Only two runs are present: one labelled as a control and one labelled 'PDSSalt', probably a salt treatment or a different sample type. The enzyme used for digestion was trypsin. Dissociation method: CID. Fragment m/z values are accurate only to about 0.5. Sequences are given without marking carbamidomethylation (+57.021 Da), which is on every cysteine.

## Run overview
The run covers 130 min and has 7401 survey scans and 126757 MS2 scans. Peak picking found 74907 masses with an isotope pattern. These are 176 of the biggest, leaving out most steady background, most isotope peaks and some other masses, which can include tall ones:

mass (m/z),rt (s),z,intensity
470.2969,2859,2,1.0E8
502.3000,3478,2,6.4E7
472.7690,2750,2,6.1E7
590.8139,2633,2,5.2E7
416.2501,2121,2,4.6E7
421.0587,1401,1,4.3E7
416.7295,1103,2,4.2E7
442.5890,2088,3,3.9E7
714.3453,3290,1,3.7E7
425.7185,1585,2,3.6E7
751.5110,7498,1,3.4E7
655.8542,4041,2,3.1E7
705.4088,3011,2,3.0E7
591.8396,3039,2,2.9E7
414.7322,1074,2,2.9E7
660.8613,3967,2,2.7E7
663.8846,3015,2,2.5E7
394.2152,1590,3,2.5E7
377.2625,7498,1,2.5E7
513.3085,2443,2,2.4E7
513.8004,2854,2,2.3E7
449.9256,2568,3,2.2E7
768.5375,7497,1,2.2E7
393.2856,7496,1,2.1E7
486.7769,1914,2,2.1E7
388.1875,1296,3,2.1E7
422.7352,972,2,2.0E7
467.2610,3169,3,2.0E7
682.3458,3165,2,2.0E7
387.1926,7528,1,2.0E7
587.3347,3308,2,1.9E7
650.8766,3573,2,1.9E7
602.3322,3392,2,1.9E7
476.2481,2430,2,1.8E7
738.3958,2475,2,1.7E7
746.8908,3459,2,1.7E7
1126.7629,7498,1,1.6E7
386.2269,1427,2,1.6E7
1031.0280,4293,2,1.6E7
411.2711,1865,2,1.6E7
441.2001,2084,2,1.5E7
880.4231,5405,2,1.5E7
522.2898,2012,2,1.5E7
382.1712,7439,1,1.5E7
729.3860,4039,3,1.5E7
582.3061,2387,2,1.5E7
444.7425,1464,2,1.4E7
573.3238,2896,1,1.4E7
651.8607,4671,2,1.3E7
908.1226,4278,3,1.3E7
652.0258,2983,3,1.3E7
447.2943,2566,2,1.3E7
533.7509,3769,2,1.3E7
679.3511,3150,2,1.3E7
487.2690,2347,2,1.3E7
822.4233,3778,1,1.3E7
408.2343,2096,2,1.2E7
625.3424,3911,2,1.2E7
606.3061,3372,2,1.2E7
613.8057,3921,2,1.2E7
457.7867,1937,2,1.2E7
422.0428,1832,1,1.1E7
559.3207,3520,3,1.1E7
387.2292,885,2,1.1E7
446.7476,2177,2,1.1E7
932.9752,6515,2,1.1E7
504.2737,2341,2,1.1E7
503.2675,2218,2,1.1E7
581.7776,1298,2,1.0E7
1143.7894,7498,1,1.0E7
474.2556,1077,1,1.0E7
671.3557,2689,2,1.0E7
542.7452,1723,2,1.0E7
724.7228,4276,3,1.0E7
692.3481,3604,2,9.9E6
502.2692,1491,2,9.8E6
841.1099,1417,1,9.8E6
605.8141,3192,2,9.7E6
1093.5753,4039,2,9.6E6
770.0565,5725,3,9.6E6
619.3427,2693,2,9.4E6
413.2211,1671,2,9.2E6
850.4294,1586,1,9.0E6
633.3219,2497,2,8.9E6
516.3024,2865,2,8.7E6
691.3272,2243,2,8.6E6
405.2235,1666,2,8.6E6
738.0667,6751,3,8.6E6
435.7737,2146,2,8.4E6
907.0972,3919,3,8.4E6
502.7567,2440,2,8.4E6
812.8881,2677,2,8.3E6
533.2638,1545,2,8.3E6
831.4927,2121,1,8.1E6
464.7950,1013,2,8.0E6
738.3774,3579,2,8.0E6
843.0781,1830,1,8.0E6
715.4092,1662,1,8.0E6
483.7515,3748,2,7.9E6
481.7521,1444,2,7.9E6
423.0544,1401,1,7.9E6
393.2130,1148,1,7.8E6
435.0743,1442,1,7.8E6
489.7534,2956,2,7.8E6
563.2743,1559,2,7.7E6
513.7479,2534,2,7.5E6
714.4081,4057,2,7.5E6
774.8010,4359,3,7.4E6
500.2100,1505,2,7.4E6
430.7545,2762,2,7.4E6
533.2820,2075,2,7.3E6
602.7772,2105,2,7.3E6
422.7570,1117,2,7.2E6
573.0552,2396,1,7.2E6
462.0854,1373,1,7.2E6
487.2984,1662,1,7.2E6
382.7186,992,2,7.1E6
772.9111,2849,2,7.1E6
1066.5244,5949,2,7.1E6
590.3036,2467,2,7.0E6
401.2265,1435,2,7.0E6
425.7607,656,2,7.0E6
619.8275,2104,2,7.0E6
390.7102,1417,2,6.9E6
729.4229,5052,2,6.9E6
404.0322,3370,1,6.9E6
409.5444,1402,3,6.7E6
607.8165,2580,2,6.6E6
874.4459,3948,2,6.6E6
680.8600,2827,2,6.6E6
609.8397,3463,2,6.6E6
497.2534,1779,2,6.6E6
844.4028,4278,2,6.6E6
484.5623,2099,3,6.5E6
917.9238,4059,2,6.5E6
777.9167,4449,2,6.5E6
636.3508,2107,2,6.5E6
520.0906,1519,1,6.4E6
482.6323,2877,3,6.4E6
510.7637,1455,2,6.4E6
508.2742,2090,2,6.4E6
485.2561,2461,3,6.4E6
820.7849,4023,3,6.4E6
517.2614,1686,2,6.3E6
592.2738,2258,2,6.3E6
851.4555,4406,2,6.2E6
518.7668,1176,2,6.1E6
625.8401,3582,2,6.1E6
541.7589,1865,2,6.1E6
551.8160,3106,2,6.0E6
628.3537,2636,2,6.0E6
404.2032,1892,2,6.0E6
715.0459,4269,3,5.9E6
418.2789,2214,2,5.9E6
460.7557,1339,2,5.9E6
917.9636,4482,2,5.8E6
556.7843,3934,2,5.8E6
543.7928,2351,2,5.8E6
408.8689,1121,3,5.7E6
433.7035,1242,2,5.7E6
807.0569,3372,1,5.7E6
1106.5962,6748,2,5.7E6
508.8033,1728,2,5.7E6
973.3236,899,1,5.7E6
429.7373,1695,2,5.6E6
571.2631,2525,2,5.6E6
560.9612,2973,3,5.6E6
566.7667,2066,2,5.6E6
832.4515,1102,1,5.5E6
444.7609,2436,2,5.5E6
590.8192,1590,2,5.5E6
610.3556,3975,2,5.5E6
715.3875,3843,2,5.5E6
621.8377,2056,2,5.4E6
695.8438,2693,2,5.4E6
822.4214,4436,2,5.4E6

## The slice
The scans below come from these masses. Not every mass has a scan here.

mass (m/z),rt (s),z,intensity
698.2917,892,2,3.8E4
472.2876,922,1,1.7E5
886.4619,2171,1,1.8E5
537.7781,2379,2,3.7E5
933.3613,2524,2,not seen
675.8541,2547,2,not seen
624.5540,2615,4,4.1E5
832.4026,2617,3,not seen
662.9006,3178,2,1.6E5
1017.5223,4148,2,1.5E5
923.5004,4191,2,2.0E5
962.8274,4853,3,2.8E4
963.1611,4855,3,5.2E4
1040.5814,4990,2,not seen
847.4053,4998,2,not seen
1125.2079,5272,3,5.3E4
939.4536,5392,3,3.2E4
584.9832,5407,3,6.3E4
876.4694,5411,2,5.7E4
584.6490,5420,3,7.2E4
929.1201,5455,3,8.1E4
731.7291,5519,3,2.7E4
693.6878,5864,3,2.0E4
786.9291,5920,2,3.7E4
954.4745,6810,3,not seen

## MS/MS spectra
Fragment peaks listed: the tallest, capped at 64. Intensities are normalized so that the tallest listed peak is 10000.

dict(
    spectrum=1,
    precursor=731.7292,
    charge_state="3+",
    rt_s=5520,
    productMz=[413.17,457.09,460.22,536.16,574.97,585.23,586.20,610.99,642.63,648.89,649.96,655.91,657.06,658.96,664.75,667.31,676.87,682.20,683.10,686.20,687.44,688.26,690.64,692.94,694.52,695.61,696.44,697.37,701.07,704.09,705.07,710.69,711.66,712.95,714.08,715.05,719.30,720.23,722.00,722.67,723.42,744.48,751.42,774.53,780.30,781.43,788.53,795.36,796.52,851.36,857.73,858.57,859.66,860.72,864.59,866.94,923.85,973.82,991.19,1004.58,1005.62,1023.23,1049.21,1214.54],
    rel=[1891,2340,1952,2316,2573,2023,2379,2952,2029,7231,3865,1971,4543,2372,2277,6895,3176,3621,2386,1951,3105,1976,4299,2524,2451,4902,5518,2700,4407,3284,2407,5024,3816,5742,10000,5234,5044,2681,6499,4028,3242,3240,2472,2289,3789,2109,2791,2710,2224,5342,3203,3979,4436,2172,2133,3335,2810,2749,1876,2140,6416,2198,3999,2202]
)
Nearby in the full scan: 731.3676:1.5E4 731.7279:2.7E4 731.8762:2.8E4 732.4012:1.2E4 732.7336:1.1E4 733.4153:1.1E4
Assigned peaks:
b14++ 667.31
y8 859.66
b18++ 866.94
b8 687.44
b13++ 610.99
b19++ 923.85
y7 788.53
b9 774.53
y21++ 1023.23
y8 13C 860.72
y4 460.22
Putative peptide: FAAALAAASPFDSLANTLLTAR picked at isotope +1 (90%)

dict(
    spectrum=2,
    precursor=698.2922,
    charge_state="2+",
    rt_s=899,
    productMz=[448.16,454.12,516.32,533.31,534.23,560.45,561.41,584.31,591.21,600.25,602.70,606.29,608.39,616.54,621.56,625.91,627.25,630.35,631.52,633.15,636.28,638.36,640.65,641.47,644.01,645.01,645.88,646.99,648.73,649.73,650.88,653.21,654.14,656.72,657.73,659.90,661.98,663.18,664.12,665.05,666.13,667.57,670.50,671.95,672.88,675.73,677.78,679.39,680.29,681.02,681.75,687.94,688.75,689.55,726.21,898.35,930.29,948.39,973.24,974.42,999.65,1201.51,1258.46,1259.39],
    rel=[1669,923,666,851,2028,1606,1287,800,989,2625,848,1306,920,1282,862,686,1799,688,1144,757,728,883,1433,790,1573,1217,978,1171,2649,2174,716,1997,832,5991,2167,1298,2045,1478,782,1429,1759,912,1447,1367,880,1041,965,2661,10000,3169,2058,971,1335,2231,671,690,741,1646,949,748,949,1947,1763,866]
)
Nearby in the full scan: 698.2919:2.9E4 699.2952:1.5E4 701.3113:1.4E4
Assigned peaks:
parent-H2O++ 689.55
y11 1201.51
y12 1258.46
y4 448.16
b9 948.39
y12 13C 1259.39
b9-H2O 930.29
y8 898.35
y6 726.21
Putative peptide: HGSDTATYDSEGR (90%)

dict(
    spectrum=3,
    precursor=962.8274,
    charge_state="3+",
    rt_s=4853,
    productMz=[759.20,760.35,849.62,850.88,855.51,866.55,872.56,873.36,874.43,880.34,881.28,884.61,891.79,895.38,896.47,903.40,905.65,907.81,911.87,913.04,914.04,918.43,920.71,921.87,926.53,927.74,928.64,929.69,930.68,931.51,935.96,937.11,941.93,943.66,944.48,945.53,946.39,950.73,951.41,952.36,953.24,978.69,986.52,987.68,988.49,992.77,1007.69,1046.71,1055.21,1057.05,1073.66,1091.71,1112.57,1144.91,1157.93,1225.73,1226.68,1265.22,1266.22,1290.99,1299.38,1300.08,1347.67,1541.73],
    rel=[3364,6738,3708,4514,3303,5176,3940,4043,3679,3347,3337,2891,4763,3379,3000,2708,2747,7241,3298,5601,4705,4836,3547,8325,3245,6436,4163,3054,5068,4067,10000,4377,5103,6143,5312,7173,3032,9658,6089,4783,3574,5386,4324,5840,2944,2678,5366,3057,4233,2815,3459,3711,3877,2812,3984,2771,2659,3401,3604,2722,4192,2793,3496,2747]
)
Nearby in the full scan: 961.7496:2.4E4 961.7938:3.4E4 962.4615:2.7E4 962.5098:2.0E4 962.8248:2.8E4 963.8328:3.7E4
Assigned peaks:
b17++ 907.81
y6 760.35
b19++ 1007.69
y15++ 850.88
y7 873.36
y9 1073.66
b8 855.51
b14 1541.73
Putative peptide: VVQLVNTTSDEELLSQGLSLNDDLQR (60%) / anything else (40%)

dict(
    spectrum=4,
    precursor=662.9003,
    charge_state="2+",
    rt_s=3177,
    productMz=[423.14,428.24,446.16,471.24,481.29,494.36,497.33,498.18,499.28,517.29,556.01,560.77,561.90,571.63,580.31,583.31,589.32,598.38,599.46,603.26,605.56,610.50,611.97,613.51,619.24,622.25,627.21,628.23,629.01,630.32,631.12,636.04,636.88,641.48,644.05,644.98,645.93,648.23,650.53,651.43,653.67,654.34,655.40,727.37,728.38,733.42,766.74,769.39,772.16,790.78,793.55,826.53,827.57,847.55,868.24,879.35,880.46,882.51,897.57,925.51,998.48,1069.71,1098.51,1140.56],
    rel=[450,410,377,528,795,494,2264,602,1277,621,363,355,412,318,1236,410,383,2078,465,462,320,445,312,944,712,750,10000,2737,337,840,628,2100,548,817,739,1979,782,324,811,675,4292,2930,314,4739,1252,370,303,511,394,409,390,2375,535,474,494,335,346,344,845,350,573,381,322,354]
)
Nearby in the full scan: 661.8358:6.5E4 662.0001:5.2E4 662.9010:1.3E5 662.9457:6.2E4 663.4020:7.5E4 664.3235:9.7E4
Assigned peaks:
y13++ 627.21
y7 727.37
parent-H2O++ 653.67
y8 826.53
b7 598.38
b6 499.28
y7 13C 728.38
b7-H2O 580.31
y9 897.57
y6 630.32
b6-H2O 481.29
y8 13C 827.57
a6 471.24
b7 13C 599.46
y11 1069.71
Putative peptide: ALAATAVPAIVTAR (99%)

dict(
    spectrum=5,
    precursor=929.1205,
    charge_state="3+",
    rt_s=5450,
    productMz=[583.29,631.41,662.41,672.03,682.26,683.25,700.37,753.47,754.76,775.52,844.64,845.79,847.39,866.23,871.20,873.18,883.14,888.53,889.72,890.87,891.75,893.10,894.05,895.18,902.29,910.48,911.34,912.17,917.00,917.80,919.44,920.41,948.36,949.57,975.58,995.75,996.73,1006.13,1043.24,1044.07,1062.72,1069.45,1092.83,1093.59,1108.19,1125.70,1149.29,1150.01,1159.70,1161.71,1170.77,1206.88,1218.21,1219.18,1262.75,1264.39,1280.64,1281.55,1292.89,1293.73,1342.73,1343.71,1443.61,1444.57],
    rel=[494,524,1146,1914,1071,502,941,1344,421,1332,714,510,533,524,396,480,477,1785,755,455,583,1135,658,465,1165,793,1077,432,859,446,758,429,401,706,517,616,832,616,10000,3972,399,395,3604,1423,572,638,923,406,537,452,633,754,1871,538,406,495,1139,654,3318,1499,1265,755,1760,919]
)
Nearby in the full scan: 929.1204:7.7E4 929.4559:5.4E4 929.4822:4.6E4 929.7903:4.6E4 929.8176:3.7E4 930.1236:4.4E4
Assigned peaks:
y18++ 1043.24
y12++ 672.03
b22-H2O++ 1218.21
y8 888.53
b13 1443.61
y13++ 753.47
y7 775.52
y12 1342.73
y6 662.41
b12 1280.64
b16++ 893.10
b7-H2O 682.26
b7 700.37
b13 13C 1444.57
y16++ 919.44
y8 13C 889.72
y12 13C 1343.71
b17++ 949.57
b12 13C 1281.55
b18++ 1006.13
y19++ 1108.19
b8 847.39
b7-H2O 13C 683.25
b19++ 1062.72
Putative peptide: SEGPSLEFTCTAYPDEILIDTLSVK (90%)

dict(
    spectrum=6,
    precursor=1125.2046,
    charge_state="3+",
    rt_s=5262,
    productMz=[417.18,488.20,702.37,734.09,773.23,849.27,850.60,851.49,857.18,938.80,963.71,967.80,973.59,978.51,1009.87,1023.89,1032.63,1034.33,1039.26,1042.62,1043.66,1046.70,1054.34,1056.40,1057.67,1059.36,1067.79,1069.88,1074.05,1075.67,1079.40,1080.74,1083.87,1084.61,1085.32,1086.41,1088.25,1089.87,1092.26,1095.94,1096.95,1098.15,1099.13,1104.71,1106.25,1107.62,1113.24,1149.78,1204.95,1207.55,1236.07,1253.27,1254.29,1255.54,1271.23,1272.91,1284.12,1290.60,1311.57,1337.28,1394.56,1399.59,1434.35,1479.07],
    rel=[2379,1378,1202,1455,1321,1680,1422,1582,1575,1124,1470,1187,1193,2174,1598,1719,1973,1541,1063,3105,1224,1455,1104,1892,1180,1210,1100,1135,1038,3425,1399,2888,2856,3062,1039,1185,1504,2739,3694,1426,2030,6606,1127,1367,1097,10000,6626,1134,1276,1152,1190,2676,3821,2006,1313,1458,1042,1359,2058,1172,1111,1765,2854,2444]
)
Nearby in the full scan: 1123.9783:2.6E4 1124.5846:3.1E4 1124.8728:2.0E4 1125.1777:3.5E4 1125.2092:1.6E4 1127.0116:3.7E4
Assigned peaks:
b20-H2O++ 1098.15
b19++ 1042.62
b28-H2O++ 1434.35
b29++ 1479.07
y3 417.18
y10 1032.63
y25++ 1272.91
y4 488.20
y6 702.37
b9 1057.67
Putative peptide: VVEMQEIIDQQVAEEAAEAEGAGAMATIANQR picked at isotope +1 (55%) / anything else (45%)

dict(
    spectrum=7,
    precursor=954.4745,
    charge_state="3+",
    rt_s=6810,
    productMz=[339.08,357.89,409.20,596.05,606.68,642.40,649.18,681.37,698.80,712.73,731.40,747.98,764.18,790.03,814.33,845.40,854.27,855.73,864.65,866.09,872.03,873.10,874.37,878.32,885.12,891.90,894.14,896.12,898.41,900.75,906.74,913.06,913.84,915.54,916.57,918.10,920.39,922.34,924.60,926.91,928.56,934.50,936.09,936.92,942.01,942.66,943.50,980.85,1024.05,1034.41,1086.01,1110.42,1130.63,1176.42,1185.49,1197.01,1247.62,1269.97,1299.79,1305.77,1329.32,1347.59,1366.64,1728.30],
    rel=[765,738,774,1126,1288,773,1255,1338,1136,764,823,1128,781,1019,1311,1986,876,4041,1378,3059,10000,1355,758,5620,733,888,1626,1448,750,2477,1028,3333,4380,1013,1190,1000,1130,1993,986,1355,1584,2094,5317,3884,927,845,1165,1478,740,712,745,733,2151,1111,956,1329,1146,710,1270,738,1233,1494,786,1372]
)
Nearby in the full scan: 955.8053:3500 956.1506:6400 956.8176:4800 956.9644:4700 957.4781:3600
Assigned peaks: nothing assigned
Putative peptide: unidentified

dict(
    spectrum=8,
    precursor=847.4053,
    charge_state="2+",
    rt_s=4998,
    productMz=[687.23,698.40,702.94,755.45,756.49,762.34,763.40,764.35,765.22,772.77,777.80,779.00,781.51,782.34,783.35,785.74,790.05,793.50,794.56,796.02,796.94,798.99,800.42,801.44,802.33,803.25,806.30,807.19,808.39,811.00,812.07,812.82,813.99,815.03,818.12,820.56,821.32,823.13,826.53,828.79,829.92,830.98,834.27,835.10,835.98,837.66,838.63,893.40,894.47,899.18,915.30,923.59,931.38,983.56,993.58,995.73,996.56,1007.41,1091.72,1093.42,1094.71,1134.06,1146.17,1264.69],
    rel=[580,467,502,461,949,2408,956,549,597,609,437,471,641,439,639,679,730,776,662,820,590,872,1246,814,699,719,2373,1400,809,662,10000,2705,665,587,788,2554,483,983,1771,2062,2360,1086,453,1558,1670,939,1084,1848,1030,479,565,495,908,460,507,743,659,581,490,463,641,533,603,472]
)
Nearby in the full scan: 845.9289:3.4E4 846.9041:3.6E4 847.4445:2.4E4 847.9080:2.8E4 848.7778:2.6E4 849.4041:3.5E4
Assigned peaks:
b8 812.07
parent-H2O++ 838.63
y6 781.51
b7 698.40
Putative peptide: HM[+15.9949]EGAGVNTYMLINK (55%) / IDEIESLMPIMDMR picked at isotope +1 (20%) / anything else (25%)
The fragments do not clearly separate these candidates.

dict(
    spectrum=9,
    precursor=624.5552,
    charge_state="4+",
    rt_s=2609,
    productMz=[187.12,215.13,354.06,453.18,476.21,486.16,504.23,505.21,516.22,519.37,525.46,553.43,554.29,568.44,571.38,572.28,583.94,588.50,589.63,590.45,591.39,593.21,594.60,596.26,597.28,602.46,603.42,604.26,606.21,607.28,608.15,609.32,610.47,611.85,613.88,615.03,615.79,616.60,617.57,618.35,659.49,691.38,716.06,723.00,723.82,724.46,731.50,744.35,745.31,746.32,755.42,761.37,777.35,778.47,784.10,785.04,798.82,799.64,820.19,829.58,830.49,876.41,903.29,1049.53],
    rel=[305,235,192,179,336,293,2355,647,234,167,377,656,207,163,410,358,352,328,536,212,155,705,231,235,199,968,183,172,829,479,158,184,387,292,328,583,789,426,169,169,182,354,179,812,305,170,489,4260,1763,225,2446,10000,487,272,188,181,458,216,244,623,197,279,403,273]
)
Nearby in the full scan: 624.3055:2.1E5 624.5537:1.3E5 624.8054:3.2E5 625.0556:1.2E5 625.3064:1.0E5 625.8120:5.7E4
Assigned peaks:
y20+++ 761.37
b20-H2O+++ or b20-NH3+++ 744.35
y20-H2O+++ or y20-NH3+++ 755.42
b15+++ or y6-H2O 602.46
y19+++ or y13-NH3++ 723.00
b14++ 829.58
y13++ 731.50
y7 691.38
a2 187.12
y10 1049.53
b2 215.13
Putative peptide: TLDTVHHDDFHQPNFATASITK (99%)

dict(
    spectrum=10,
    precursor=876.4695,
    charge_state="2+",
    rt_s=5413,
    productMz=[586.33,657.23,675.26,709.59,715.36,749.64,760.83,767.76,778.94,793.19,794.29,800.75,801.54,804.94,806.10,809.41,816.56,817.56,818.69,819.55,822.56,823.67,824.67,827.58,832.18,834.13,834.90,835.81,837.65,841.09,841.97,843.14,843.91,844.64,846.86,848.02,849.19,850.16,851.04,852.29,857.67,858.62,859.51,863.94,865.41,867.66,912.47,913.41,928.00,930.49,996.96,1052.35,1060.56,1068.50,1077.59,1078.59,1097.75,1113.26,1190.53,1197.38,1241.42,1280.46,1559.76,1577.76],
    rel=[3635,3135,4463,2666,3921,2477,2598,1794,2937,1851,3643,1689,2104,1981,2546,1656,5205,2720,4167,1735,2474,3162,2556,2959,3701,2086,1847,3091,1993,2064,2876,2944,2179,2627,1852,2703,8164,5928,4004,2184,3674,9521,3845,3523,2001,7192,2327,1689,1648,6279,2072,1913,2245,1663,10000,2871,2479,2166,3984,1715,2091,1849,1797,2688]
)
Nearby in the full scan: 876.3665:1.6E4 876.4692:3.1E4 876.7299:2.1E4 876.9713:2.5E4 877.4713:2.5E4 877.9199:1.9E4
Assigned peaks:
y9 1077.59
parent-H2O++ 867.66
y8 930.49
y7 816.56
b6 675.26
y10 1190.53
y6 715.36
y5 586.33
y9 13C 1078.59
y7 13C 817.56
b14 1577.76
b7 822.56
y8-H2O 912.47
y9-NH3 1060.56
b11 1280.46
b14-H2O 1559.76
Putative peptide: TLAEFLFNTENALIR (99%)

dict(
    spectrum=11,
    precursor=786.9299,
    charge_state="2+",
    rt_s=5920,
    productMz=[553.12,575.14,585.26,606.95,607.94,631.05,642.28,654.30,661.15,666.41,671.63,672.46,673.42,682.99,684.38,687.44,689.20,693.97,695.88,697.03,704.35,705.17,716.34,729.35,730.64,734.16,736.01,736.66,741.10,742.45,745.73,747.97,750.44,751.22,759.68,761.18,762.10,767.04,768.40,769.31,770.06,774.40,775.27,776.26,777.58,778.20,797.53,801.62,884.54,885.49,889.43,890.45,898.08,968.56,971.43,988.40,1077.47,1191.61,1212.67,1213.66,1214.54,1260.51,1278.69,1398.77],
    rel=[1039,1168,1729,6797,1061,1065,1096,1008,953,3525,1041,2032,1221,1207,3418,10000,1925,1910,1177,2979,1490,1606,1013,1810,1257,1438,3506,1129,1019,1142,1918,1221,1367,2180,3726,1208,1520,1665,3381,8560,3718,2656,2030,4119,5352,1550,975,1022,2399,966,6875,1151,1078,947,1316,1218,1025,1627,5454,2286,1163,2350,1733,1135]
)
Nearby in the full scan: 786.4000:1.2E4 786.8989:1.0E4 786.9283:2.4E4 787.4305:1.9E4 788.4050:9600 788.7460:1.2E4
Assigned peaks:
y8 889.43
parent-H2O++ 777.58
y7 776.26
b7-H2O 666.41
b7 684.38
b9 884.54
y6 689.20
b13 1278.69
b6 585.26
b12 1191.61
y9 988.40
y8 13C 890.45
b8 797.53
b9 13C 885.49
Putative peptide: LSLLGTVLSSGYSLY (99%)

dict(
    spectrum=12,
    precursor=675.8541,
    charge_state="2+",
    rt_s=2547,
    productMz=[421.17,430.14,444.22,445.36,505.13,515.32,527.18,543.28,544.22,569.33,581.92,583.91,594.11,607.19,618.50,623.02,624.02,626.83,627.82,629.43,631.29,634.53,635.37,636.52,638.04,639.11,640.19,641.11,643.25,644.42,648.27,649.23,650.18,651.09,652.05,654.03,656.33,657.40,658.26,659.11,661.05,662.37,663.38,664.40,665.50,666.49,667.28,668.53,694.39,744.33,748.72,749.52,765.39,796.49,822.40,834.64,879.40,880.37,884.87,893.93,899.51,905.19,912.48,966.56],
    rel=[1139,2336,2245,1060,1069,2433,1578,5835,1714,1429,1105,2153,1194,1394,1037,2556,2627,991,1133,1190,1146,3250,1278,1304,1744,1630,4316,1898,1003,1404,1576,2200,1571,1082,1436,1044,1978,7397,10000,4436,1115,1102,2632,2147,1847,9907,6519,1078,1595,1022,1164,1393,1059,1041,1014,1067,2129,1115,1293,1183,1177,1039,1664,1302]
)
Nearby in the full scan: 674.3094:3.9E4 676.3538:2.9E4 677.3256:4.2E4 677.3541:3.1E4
Assigned peaks:
parent-H2O++ 666.49
b8 657.40
y13++ 640.19
a5 444.22
y9 879.40
b11-H2O 912.48
y6 694.39
y5 607.19
y10 966.56
y3 421.17
y9 13C 880.37
y7 765.39
b9 744.33
y8 822.40
Putative peptide: AIAESGGASSVVFR (99%)

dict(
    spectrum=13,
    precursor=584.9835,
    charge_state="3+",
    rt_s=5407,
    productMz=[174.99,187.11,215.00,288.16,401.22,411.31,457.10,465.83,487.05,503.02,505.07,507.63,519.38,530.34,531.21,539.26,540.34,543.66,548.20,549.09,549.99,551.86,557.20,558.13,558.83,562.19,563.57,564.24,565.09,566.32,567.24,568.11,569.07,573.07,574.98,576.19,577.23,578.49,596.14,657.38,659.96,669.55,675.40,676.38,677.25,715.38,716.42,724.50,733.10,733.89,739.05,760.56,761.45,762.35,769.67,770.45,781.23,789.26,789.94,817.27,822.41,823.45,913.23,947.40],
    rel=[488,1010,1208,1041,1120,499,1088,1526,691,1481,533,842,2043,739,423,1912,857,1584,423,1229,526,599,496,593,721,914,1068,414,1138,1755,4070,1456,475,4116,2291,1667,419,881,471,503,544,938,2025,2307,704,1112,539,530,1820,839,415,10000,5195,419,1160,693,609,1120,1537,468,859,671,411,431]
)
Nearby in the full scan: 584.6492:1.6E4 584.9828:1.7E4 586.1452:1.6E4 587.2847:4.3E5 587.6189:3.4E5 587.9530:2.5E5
Assigned peaks:
y13-H2O++ 760.56
b12++ 676.38
b10-H2O++ 574.98
b9++ 519.38
b6 675.40
y9++ 539.26
b13++ 733.10
y8++ 465.83
b2 215.00
y13++ 769.67
y3 401.22
b14++ 789.26
y6 715.38
y2 288.16
a2 187.11
y11++ 669.55
b5 562.19
b7 822.41
y6 13C 716.42
b6-H2O 657.38
y1 174.99
Putative peptide: TLAEFLFNTENALIR picked at isotope +1 (99%)

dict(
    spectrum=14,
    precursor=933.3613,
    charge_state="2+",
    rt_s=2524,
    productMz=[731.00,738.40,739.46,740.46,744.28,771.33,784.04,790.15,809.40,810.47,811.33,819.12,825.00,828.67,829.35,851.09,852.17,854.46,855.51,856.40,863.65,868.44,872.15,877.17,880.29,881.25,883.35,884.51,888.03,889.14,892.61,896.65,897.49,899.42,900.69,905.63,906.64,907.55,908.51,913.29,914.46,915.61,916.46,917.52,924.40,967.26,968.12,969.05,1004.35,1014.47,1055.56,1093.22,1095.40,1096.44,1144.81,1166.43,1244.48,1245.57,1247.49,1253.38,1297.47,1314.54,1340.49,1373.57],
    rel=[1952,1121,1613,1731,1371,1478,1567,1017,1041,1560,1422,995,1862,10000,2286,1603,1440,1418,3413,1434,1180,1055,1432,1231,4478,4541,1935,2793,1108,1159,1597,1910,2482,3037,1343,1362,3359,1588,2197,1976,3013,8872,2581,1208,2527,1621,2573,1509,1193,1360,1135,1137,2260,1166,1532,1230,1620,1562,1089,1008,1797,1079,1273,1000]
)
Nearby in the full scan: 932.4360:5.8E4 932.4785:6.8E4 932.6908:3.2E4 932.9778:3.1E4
Assigned peaks:
b10 899.42
parent-H2O++ 924.40
y10 1095.40
y8 967.26
b13 1244.48
b13 13C 1245.57
b9-H2O 810.47
b8 771.33
b11 1014.47
y13 1340.49
y11 1166.43
y10 13C 1096.44
y12 1253.38
b14 1373.57
Putative peptide: LNALNSSAGADDDEDDDE (99%)

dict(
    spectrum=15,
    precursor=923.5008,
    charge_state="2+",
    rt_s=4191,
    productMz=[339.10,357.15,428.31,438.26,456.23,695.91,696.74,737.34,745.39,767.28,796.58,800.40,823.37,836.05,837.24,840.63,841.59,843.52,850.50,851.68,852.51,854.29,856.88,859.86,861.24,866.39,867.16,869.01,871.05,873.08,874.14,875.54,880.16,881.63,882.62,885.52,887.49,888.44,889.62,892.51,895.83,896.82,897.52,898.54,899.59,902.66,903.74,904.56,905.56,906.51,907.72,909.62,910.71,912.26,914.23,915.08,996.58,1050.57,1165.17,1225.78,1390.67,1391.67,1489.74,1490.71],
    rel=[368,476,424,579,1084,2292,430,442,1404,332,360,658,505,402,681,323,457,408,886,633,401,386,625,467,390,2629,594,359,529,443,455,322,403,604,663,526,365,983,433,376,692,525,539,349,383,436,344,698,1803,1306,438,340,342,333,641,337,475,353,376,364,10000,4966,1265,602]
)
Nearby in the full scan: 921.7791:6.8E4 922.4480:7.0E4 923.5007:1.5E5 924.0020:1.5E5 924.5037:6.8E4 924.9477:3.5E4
Assigned peaks:
y12 1390.67
y12 13C 1391.67
y12++ 695.91
y13++ 745.39
y13 1489.74
b5 456.23
y7 850.50
y13 13C 1490.71
b5-H2O 438.26
b9 897.52
y15++ 823.37
b4 357.15
b10 996.58
y6 737.34
a5 428.31
b4-H2O 339.10
y9 1050.57
b9 13C 898.54
Putative peptide: SLGVVPQDTVLFNDTIK (99%)

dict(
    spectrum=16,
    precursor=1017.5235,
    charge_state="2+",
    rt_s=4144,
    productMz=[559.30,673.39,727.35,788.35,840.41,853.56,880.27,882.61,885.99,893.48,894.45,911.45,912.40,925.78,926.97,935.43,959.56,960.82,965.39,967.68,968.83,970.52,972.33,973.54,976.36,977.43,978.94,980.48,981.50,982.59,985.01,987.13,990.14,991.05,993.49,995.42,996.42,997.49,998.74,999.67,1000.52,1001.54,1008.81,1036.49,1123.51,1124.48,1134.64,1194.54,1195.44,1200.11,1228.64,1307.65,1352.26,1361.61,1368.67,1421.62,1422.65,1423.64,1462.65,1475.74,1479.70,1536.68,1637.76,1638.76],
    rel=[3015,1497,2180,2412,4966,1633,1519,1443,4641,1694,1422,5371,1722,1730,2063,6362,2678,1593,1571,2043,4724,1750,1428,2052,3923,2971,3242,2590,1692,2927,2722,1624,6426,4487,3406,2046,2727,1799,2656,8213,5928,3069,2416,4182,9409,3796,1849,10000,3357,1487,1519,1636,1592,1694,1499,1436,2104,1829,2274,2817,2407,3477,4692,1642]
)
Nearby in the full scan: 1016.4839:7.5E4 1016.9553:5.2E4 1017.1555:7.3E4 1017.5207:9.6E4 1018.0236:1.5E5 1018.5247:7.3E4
Assigned peaks:
y11 1194.54
y10 1123.51
y8 935.43
b10 911.45
b9 840.41
y16 1637.76
y9 1036.49
y10 13C 1124.48
y15 1536.68
y11 13C 1195.44
y5 559.30
b15 1475.74
b11-H2O 980.48
y7 788.35
y14 1479.70
y14-NH3 1462.65
b8 727.35
y13 1422.65
y13 13C 1423.64
a11 970.52
b10 13C 912.40
b10-H2O 893.48
b14 1361.61
b11-H2O 13C 981.50
y16 13C 1638.76
y12 1307.65
b13-H2O 1228.64
y6 673.39
Putative peptide: LALVTGGDIASTFDNPESVK (99%)

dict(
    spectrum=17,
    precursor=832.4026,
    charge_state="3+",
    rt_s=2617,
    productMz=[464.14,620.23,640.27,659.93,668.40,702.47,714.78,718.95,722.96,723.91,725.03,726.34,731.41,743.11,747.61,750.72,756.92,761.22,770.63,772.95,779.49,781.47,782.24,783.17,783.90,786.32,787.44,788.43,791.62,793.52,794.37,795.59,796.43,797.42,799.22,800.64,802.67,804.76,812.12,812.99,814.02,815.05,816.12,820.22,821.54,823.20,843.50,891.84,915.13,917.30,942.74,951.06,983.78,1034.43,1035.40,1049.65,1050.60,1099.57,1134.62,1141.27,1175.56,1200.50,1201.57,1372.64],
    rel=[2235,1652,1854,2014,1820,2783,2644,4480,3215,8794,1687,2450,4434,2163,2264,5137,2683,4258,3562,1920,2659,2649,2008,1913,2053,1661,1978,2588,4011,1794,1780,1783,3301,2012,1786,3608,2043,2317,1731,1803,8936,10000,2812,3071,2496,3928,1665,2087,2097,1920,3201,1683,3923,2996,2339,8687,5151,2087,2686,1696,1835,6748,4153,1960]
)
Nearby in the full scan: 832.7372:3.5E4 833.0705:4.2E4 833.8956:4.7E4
The same neutral mass as scan 9, in a different charge state and at about the same time. The peaks in common include scan 9's y10, y13++ and y20+++.
Assigned peaks:
b12++ 723.91
y10 1049.65
y10 13C 1050.60
y13++ 731.41
y20+++ 761.22
y17++ 983.78
y19+++ 722.96
b9 1034.43
b12-H2O++ 714.78
b9 13C 1035.40
y16++ 915.13
b21+++ 783.90
b11++ or b17+++ 659.93
y20++ 1141.27
b7-H2O 786.32
y6 620.23
Putative peptide: TLDTVHHDDFHQPNFATASITK (90%)

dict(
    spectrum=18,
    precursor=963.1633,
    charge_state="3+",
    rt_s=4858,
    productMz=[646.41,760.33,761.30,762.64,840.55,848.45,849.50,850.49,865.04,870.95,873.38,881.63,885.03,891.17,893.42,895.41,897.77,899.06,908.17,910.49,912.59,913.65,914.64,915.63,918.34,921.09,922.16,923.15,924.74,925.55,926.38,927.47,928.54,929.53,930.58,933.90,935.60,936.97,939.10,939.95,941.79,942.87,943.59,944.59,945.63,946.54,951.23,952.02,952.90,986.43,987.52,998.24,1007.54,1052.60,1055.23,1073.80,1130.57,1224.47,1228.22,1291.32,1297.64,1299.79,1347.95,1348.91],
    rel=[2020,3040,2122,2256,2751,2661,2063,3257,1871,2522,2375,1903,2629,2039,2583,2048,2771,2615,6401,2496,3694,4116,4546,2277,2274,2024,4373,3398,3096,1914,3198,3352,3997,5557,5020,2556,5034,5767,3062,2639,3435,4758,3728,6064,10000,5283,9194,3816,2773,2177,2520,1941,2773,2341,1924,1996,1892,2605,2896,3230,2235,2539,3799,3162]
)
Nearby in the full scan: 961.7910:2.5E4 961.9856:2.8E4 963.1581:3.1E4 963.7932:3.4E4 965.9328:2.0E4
Assigned peaks:
y6 760.33
b19++ or y18-H2O++ 1007.54
y22++ 1224.47
y7 873.38
b14-H2O++ 762.64
b12-H2O 1297.64
y5 646.41
b20-H2O++ 1055.23
y10 1130.57
Putative peptide: VVQLVNTTSDEELLSQGLSLNDDLQR picked at isotope +1 (70%) / MASQEKPITPSPSPPAPPQPPPPEGVPR picked at isotope +1 (5%) / anything else (25%)
The fragments do not clearly separate these candidates.

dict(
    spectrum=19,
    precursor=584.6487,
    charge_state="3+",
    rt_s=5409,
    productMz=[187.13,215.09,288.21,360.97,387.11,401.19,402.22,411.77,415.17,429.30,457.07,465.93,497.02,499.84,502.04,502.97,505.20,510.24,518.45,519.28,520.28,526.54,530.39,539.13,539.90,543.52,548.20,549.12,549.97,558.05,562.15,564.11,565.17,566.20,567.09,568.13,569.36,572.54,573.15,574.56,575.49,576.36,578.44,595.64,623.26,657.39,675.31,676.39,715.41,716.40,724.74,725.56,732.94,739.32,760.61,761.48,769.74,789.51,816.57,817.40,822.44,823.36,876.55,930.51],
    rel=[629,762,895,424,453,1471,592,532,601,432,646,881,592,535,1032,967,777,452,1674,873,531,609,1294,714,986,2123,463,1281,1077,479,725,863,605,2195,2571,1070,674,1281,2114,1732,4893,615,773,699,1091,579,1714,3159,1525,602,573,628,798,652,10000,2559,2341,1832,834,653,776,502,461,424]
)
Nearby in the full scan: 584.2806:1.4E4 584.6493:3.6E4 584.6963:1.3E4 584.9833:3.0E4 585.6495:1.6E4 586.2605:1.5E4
The same neutral mass as scan 10, at another charge and at about the same time. Recurring here: that scan's b6, b7, y6, y7 and y8.
Assigned peaks:
y13-H2O++ 760.61
b12++ 676.39
y13++ 769.74
b14++ 789.51
b6 675.31
y6 715.41
y3 401.19
y9-H2O++ 530.39
y2 288.21
y8++ 465.93
y7 816.57
b13++ 732.94
b7 822.44
b2 215.09
b5 562.15
a2 187.13
y6 13C 716.40
b4 415.17
b6-H2O 657.39
b7++ 411.77
b7 13C 823.36
y8 930.51
Putative peptide: TLAEFLFNTENALIR (99%)

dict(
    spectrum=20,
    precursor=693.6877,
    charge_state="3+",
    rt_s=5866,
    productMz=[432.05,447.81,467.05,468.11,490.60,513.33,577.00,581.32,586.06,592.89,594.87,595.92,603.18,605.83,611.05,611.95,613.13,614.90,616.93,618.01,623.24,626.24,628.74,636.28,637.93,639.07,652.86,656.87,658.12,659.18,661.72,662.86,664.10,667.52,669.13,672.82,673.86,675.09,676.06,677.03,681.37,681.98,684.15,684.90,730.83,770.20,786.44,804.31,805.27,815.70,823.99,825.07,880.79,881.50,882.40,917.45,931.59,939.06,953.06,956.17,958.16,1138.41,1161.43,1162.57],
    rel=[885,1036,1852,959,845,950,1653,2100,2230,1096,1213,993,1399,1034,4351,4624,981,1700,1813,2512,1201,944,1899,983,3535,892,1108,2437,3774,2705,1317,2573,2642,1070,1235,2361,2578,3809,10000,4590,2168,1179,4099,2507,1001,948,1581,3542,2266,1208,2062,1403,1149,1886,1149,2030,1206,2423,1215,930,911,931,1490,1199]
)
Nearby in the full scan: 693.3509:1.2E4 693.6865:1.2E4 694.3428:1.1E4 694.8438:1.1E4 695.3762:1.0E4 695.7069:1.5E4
Assigned peaks:
b6 658.12
y7 804.31
b11++ 637.93
y7 13C 805.27
b10++ 581.32
b14++ 823.99
y8 or y16++ 917.45
b10 1161.43
b10 13C 1162.57
b12++ 730.83
y4 432.05
Putative peptide: MIGVCPQFDILWDALTAK picked at isotope +1 (90%)

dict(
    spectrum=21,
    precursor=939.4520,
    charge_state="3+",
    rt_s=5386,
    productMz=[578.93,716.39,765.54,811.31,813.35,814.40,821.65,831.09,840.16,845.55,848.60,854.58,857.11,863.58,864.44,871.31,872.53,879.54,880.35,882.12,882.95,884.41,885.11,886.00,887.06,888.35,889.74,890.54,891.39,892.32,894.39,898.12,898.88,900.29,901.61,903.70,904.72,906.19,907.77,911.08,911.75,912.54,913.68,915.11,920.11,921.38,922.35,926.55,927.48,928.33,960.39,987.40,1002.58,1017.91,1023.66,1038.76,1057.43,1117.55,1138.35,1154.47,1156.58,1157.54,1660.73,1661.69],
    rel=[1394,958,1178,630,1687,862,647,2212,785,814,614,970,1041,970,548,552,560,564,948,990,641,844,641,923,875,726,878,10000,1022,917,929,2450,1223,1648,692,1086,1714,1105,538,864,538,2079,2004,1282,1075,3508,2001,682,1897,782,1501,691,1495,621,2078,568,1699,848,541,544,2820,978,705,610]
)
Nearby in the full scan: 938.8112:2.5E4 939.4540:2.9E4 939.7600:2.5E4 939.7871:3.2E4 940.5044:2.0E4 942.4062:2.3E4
Assigned peaks:
y24-H2O+++ 890.54
y10 1156.58
b15++ 831.09
y7 813.35
y8 960.39
b18++ 1002.58
y10++ 578.93
b14++ 765.54
b17-H2O++ 920.11
y10 13C 1157.54
y6 716.39
y7 13C 814.40
b15 1660.73
b15 13C 1661.69
b16++ 879.54
Putative peptide: ETFGDLLHLSESEAMPVFPSPEDLR (90%)

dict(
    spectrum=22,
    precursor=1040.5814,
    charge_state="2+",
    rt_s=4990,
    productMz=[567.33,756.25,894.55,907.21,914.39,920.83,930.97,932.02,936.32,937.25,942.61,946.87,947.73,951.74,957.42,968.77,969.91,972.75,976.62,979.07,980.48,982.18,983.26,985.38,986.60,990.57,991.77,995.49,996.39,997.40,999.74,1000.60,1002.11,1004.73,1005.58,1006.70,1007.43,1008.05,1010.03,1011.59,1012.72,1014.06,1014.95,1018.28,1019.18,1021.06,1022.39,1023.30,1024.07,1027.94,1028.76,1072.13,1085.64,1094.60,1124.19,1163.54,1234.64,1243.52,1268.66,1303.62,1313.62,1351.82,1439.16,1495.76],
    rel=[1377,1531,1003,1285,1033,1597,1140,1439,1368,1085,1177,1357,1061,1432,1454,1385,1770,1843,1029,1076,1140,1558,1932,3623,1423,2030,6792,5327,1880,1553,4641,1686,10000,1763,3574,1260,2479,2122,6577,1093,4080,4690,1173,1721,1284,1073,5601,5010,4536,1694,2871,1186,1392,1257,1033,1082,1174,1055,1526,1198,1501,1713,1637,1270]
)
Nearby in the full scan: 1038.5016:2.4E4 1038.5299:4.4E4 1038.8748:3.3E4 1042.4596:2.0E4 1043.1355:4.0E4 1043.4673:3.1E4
Assigned peaks:
y9 995.49
y9 13C 996.39
y13 1351.82
b13-NH3 1268.66
b11 1085.64
y5 567.33
b15-H2O 1495.76
y10 1094.60
y8 894.55
Putative peptide: IDDLNASGSLVTVDIPLPLK (75%) / anything else (25%)

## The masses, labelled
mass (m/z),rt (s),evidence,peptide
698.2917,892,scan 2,HGSDTATYDSEGR
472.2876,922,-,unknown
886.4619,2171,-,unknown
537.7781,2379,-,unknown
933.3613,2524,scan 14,LNALNSSAGADDDEDDDE
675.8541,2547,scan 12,AIAESGGASSVVFR
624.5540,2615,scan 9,TLDTVHHDDFHQPNFATASITK
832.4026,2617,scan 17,TLDTVHHDDFHQPNFATASITK
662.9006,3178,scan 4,ALAATAVPAIVTAR
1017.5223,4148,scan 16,LALVTGGDIASTFDNPESVK
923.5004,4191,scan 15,SLGVVPQDTVLFNDTIK
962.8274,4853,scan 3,VVQLVNTTSDEELLSQGLSLNDDLQR (uncertain)
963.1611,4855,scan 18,VVQLVNTTSDEELLSQGLSLNDDLQR picked at isotope +1 (uncertain)
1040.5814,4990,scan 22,IDDLNASGSLVTVDIPLPLK (uncertain)
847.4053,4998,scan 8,HM[+15.9949]EGAGVNTYMLINK (uncertain)
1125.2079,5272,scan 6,VVEMQEIIDQQVAEEAAEAEGAGAMATIANQR picked at isotope +1 (uncertain)
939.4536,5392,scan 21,ETFGDLLHLSESEAMPVFPSPEDLR
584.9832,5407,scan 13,TLAEFLFNTENALIR picked at isotope +1
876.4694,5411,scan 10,TLAEFLFNTENALIR
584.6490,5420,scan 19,TLAEFLFNTENALIR
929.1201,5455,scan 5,SEGPSLEFTCTAYPDEILIDTLSVK
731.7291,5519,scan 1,FAAALAAASPFDSLANTLLTAR picked at isotope +1
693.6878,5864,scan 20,MIGVCPQFDILWDALTAK picked at isotope +1
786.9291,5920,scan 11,LSLLGTVLSSGYSLY
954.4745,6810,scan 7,unknown